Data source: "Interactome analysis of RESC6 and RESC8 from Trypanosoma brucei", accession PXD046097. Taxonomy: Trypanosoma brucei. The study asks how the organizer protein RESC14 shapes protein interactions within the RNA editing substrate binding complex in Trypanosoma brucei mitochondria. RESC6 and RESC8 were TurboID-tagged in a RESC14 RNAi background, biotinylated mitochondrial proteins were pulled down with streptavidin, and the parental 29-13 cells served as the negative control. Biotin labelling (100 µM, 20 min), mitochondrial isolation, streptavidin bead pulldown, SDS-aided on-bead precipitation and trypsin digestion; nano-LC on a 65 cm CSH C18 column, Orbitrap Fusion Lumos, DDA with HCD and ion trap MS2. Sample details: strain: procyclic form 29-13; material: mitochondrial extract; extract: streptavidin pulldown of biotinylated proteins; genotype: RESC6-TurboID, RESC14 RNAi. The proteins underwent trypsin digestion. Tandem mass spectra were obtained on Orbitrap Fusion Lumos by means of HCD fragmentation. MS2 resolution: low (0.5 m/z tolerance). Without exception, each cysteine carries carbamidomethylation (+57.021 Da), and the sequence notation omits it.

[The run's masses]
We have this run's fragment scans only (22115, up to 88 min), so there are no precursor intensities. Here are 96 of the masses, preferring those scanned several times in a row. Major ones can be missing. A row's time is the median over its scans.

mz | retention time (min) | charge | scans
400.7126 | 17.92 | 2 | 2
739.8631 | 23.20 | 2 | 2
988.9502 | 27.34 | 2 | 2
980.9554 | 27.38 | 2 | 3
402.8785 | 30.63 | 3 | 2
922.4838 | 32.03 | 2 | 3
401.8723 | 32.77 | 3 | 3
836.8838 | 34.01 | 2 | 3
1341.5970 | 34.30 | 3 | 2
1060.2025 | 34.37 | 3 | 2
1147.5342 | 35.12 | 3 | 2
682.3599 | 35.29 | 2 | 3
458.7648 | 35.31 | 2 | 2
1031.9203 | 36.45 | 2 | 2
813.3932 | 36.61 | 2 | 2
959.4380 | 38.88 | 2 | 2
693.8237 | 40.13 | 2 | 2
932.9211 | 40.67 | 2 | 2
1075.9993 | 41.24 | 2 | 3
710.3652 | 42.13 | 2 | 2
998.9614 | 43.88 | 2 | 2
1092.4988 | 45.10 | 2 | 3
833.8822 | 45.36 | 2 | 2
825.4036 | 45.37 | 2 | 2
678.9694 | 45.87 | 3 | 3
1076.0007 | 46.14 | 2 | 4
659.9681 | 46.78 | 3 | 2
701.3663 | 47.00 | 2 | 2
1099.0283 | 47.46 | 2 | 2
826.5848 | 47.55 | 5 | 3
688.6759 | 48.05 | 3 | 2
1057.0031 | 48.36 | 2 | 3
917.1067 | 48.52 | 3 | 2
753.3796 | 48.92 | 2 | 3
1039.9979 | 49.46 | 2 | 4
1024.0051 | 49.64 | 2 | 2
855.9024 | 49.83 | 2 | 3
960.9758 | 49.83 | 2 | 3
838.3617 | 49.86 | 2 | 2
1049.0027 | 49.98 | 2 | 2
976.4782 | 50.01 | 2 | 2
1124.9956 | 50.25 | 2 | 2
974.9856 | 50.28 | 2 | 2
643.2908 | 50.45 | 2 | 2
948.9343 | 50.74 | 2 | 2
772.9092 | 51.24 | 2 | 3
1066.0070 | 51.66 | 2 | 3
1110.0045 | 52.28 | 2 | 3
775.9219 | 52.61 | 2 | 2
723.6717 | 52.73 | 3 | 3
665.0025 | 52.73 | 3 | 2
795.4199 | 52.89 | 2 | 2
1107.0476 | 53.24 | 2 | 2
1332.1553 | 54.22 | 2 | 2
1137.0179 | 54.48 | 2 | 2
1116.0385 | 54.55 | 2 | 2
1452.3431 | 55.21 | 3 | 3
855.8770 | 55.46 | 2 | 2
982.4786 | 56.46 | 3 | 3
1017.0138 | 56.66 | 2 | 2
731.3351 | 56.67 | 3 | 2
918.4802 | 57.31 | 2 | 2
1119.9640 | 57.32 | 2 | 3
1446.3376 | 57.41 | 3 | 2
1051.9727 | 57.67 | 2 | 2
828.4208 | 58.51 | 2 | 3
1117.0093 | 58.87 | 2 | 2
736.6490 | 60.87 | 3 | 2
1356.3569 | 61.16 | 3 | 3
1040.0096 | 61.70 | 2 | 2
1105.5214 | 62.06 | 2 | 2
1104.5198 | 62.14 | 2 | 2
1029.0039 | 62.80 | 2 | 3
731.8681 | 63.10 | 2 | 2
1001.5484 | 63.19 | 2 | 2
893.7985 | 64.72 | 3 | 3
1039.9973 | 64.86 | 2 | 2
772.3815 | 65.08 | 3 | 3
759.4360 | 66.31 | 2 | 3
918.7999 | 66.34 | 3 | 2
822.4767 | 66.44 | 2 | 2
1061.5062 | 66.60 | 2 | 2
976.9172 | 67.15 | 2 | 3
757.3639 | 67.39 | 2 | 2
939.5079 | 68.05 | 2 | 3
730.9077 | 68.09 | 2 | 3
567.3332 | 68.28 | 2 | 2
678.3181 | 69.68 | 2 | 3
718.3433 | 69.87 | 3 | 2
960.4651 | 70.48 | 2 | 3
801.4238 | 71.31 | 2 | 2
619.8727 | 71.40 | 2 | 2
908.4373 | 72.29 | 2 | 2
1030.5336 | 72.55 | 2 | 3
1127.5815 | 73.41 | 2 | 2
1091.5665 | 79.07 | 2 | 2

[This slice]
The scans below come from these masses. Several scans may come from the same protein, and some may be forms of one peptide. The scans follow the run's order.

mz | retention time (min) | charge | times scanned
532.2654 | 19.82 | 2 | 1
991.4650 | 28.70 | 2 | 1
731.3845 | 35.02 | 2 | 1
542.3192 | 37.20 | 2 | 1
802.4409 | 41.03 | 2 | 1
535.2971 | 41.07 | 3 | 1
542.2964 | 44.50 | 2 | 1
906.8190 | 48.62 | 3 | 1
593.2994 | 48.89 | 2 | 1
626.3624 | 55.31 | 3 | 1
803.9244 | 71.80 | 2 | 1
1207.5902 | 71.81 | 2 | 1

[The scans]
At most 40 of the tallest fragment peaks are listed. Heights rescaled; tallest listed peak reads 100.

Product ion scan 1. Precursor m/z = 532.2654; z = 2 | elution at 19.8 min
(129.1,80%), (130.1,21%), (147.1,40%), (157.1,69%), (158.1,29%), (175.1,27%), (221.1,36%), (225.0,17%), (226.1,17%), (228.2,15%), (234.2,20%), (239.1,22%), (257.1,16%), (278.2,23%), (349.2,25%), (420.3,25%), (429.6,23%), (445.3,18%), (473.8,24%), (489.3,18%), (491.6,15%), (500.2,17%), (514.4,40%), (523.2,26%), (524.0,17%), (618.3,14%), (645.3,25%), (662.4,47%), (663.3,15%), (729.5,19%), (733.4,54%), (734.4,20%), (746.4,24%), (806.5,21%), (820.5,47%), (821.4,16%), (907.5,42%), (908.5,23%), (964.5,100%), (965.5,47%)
Candidate peptides:
1) VGSSAQNAAMK (0.99)
Ions assigned: a2 at 129.1 | y1 at 147.1 | b2 at 157.1 | b3-H2O at 226.1 | y2 at 278.2 | y3 at 349.2 | y4 at 420.3 | prec-H2O++ at 523.2 | y6-NH3 at 645.3 | y6 at 662.4 | y6 isotope at 663.3 | y7 at 733.4 | y7 isotope at 734.4 | y8 at 820.5 | y8 isotope at 821.4 | y9 at 907.5 | y9 isotope at 908.5 | y10 at 964.5 | y10 isotope at 965.5

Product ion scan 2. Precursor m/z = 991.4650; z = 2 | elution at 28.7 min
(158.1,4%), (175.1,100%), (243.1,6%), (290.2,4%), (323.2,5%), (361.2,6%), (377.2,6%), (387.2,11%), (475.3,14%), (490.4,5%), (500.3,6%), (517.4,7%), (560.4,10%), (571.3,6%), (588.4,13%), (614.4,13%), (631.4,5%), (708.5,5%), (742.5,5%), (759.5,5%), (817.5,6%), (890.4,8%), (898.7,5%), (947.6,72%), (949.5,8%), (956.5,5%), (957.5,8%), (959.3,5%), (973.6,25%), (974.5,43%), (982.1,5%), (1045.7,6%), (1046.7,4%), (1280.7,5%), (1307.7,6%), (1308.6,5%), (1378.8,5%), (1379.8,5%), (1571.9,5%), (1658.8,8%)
Candidate peptides:
1) TM(ox)QLLASQ(deam)ECGKEDQVK (0.35)
2) TM(ox)QLLASQECGKEDQ(deam)VK (0.05)
Ions assigned for the leading candidate: b3 at 377.2 | b4 at 490.4 | b8 at 890.4 | y12 at 1379.8

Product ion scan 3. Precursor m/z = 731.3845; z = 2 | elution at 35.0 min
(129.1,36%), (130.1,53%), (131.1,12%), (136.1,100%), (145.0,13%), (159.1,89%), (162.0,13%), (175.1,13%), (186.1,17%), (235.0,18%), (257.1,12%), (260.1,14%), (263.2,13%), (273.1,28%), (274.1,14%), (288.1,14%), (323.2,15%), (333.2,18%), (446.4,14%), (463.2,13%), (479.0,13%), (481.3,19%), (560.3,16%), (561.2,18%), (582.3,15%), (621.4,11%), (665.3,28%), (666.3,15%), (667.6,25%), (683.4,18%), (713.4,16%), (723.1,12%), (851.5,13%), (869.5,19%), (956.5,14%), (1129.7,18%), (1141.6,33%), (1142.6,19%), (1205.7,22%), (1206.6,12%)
Candidate peptides:
1) KKEDLSGEELWK (0.90)
Ions assigned: y1-H2O at 129.1 | y1-NH3 at 130.1 | W immonium at 159.1 | b2 at 257.1 | y2 at 333.2 | y3 at 446.4 | y8++ at 481.3 | y11++ at 667.6 | b6-H2O at 683.4 | b8-H2O at 869.5 | b10 at 1129.7 | y10 at 1205.7 | y10 isotope at 1206.6

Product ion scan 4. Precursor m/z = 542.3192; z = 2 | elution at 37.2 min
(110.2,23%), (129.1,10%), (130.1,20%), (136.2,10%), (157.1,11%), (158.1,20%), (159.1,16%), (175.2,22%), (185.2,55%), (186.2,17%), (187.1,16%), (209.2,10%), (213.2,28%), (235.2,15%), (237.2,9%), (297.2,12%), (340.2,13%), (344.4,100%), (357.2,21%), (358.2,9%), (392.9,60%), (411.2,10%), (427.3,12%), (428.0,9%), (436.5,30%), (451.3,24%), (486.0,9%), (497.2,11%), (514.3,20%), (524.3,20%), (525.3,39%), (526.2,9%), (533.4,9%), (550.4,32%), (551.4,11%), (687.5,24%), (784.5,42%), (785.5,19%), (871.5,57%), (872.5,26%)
Candidate peptides:
1) LVSPHVYLR (0.99)
Ions assigned: H immonium at 110.2 | Y immonium at 136.2 | y1-H2O at 157.1 | y1-NH3 at 158.1 | y1 at 175.2 | a2 at 185.2 | b2 at 213.2 | y5++ at 344.4 | y6++ at 392.9 | y7++ at 436.5 | y3 at 451.3 | y8++ at 486.0 | prec-H2O++ at 533.4 | y4 at 550.4 | y4 isotope at 551.4 | y5 at 687.5 | y6 at 784.5 | y6 isotope at 785.5 | y7 at 871.5 | y7 isotope at 872.5

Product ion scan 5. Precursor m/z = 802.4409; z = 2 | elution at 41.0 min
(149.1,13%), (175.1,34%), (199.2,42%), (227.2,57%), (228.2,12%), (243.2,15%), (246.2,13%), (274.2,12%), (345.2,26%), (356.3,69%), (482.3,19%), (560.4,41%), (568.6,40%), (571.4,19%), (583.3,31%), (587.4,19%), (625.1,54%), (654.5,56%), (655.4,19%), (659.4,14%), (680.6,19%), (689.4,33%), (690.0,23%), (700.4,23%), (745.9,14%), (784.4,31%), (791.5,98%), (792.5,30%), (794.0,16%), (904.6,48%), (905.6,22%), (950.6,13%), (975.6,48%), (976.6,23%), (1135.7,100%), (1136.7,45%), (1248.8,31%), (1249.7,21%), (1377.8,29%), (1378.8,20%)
Candidate peptides:
1) LLEICALHATHAVR (0.99)
Ions assigned: y1 at 175.1 | a2 at 199.2 | b2 at 227.2 | y2 at 274.2 | y3 at 345.2 | b3 at 356.3 | y4 at 482.3 | y10++ at 568.6 | y5 at 583.3 | y11++ at 625.1 | y6 at 654.5 | y6 isotope at 655.4 | y12-H2O++ at 680.6 | y12++ at 689.4 | b6 at 700.4 | y13++ at 745.9 | y7 at 791.5 | y7 isotope at 792.5 | y8 at 904.6 | y8 isotope at 905.6 | b8 at 950.6 | y9 at 975.6 | y9 isotope at 976.6 | y10 at 1135.7 | y10 isotope at 1136.7 | y11 at 1248.8 | y11 isotope at 1249.7 | y12 at 1377.8 | y12 isotope at 1378.8

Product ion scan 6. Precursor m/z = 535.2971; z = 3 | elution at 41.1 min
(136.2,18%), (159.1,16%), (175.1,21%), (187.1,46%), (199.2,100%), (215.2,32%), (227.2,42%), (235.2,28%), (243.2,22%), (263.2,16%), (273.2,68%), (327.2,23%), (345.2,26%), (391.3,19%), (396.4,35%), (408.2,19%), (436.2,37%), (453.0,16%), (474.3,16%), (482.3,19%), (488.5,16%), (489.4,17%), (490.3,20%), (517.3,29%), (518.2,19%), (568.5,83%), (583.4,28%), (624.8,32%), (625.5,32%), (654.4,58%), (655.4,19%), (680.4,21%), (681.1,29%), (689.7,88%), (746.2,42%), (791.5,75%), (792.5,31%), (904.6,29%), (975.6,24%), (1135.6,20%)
Same neutral mass as scan 5, at another charge and at about the same time. The peaks in common include that scan's y7, y8, y9, y10, y10++, y11++, y12++ and y13++.
Candidate peptides:
1) LLEICALHATHAVR (0.99)
Ions assigned: y1 at 175.1 | a2 at 199.2 | b2 at 227.2 | b4++ at 235.2 | y3-H2O at 327.2 | y3 at 345.2 | y7++ at 396.4 | y8++ at 453.0 | y4 at 482.3 | y9++ at 488.5 | y10++ at 568.5 | y5 at 583.4 | y11++ at 624.8 | y6 at 654.4 | y6 isotope at 655.4 | y12-H2O++ at 680.4 | y12++ at 689.7 | y13++ at 746.2 | y7 at 791.5 | y7 isotope at 792.5 | y8 at 904.6 | y9 at 975.6 | y10 at 1135.6

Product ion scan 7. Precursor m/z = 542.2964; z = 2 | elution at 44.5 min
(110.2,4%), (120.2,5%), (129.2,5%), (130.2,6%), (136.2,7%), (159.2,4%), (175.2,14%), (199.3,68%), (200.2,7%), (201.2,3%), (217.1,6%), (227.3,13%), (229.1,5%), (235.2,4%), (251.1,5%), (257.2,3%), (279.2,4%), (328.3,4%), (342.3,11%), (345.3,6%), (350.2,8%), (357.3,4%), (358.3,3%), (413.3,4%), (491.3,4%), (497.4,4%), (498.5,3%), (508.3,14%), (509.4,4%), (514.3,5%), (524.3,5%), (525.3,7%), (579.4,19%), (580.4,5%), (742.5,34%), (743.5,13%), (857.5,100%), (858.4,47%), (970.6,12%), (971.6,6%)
Candidate peptides:
1) LIDYAYAVR (0.99)
Ions assigned: Y immonium at 136.2 | y1 at 175.2 | a2 at 199.3 | b2 at 227.3 | y2-NH3 at 257.2 | y3-NH3 at 328.3 | b3 at 342.3 | y3 at 345.3 | y4-NH3 at 491.3 | y4 at 508.3 | y4 isotope at 509.4 | y5 at 579.4 | y5 isotope at 580.4 | y6 at 742.5 | y6 isotope at 743.5 | y7 at 857.5 | y7 isotope at 858.4 | y8 at 970.6 | y8 isotope at 971.6

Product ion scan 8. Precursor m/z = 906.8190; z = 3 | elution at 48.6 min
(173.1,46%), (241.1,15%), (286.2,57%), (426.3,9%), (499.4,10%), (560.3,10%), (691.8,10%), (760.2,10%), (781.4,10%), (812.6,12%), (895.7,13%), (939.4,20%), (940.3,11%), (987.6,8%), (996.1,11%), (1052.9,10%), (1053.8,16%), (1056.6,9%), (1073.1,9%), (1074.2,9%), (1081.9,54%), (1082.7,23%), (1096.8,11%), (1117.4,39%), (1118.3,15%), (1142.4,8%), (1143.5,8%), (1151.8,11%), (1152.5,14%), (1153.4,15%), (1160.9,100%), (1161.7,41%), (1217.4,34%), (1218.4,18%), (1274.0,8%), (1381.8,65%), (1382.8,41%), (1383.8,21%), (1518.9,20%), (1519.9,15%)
Candidate peptides:
1) TALLSAGNNSGTIHPVELMNAQPVRK (0.99)
Ions assigned: b2 at 173.1 | b3 at 286.2 | y4 at 499.4 | y12++ at 691.8 | y13++ at 760.2 | y7 at 812.6 | y16++ at 895.7 | y17++ at 939.4 | y18++ at 996.1 | y19++ at 1052.9 | y9 at 1056.6 | y20++ at 1081.9 | y21++ at 1117.4 | y22-H2O++ at 1151.8 | y22++ at 1160.9 | y23++ at 1217.4 | y24++ at 1274.0 | y12 at 1381.8 | y12 isotope at 1382.8 | y13 at 1518.9 | y13 isotope at 1519.9

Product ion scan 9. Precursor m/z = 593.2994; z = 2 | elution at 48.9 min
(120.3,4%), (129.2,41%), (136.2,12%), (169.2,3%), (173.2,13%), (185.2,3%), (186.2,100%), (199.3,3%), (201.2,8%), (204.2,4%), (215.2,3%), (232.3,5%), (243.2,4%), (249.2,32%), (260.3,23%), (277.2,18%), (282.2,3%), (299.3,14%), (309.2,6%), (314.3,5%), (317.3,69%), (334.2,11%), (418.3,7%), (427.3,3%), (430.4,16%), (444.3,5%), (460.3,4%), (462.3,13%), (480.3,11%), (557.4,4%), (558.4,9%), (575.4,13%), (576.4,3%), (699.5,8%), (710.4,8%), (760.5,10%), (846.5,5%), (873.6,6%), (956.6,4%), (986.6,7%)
Candidate peptides:
1) QTFVSYIDGR (0.45)
Ions assigned: F immonium at 120.3 | Y immonium at 136.2 | y2-NH3 at 215.2 | y2 at 232.3 | y4 at 460.3 | y6 at 710.4 | y8 at 956.6

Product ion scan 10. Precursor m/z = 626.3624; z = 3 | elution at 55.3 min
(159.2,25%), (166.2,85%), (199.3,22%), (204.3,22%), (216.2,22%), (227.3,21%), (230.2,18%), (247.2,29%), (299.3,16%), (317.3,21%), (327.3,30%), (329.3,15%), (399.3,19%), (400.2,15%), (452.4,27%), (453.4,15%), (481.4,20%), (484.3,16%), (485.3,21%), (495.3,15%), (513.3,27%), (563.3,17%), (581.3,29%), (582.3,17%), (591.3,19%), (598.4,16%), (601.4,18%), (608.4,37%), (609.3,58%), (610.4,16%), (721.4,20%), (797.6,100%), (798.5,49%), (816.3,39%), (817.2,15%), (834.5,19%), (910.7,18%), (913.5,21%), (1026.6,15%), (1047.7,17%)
Candidate peptides:
1) VM(ox)ATGQLLHIPVGAGVLGK (0.90)
Ions assigned: y3++ at 159.2 | y2 at 204.3 | b2 at 247.2 | y3-H2O at 299.3 | y3 at 317.3 | y9++ or y4-NH3 at 399.3 | b9++ at 484.3 | y7 at 601.4 | y9 at 797.6 | y9 isotope at 798.5 | y17++ at 816.3 | y10 at 910.7 | y11 at 1047.7

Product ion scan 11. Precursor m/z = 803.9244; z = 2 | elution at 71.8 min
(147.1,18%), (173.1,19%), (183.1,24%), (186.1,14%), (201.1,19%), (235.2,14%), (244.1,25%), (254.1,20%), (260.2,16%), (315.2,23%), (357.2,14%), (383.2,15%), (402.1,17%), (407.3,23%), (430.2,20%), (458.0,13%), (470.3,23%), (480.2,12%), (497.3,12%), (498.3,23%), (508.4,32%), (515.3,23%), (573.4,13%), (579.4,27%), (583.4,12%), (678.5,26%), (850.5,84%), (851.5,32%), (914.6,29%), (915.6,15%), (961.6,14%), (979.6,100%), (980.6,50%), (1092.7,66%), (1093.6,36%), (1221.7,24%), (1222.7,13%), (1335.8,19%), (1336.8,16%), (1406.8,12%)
Candidate peptides:
1) LSANELEGDVATFLK (0.99)
Ions assigned: y1 at 147.1 | a2 at 173.1 | b2-H2O at 183.1 | b2 at 201.1 | a3 at 244.1 | b3-H2O at 254.1 | y2 at 260.2 | y3 at 407.3 | b5-H2O at 497.3 | b5-NH3 at 498.3 | y4 at 508.4 | b5 at 515.3 | y5 at 579.4 | y6 at 678.5 | y8 at 850.5 | y8 isotope at 851.5 | y9-H2O at 961.6 | y9 at 979.6 | y9 isotope at 980.6 | y10 at 1092.7 | y10 isotope at 1093.6 | y11 at 1221.7 | y11 isotope at 1222.7 | y12 at 1335.8 | y12 isotope at 1336.8 | y13 at 1406.8

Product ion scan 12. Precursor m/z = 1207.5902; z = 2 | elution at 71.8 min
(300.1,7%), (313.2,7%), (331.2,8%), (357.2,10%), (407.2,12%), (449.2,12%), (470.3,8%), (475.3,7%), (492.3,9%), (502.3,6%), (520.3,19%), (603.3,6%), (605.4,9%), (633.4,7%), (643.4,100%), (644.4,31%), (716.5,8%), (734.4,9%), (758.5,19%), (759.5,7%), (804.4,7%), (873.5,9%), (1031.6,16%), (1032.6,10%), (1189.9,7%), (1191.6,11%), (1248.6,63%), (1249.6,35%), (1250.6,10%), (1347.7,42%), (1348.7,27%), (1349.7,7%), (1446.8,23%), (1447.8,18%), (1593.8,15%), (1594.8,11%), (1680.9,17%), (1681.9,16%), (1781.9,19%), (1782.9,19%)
Candidate peptides:
1) YGIDALTSFVVGCSADDPSQLAK (0.99)
Ions assigned: y3-H2O at 313.2 | y3 at 331.2 | b4 at 449.2 | a5 at 492.3 | b5-H2O at 502.3 | b5 at 520.3 | a6 at 605.4 | b6 at 633.4 | y6 at 643.4 | y6 isotope at 644.4 | b7-H2O at 716.5 | b7 at 734.4 | y7 at 758.5 | y7 isotope at 759.5 | b8-NH3 at 804.4 | y8 at 873.5 | y10 at 1031.6 | y10 isotope at 1032.6 | y11 at 1191.6 | y12 at 1248.6 | y12 isotope at 1249.6 | y13 at 1347.7 | y13 isotope at 1348.7 | y14 at 1446.8 | y14 isotope at 1447.8 | y15 at 1593.8 | y15 isotope at 1594.8 | y16 at 1680.9 | y16 isotope at 1681.9 | y17 at 1781.9 | y17 isotope at 1782.9

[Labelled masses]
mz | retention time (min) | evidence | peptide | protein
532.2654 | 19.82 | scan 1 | VGSSAQNAAMK | Tb427.07.7420
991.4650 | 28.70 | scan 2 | TM(ox)QLLASQ(deam)ECGKEDQVK (only a guess) | Tb08.26N11.110, if the peptide is right
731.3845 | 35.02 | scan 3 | KKEDLSGEELWK | Uncharacterized protein (Q38DN7)
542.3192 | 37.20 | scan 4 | LVSPHVYLR | Tb08.26N11.110
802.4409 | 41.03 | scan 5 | LLEICALHATHAVR | Tb08.26N11.110
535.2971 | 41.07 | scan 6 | LLEICALHATHAVR | Tb08.26N11.110
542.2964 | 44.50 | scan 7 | LIDYAYAVR | Tb08.26N11.110
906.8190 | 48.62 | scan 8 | TALLSAGNNSGTIHPVELMNAQPVRK | Tb08.26N11.110
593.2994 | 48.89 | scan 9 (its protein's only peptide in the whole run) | QTFVSYIDGR (only a guess) | Uncharacterized protein (Q387T8), if the peptide is right (rests on one peptide)
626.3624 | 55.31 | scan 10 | VM(ox)ATGQLLHIPVGAGVLGK | Tb427.07.7420
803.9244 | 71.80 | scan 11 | LSANELEGDVATFLK | Tb08.26N11.110
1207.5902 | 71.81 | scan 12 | YGIDALTSFVVGCSADDPSQLAK | Tb08.26N11.110

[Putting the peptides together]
- Scans 1 and 10: 2 peptides of ATP synthase subunit alpha, mitochondrial (Tb427.07.7420, Q9GS23). These scans cover residues 120-138 and 411-421 of its 584 residues.
- Scans 4, 5, 6, 7, 8, 11 and 12: 6 peptides of Uncharacterized protein (Tb08.26N11.110, Q582A8). These scans cover residues 258-271, 294-316, 382-390, 454-477 and 555-580 of its 587 residues. Scan 2 may belong here too.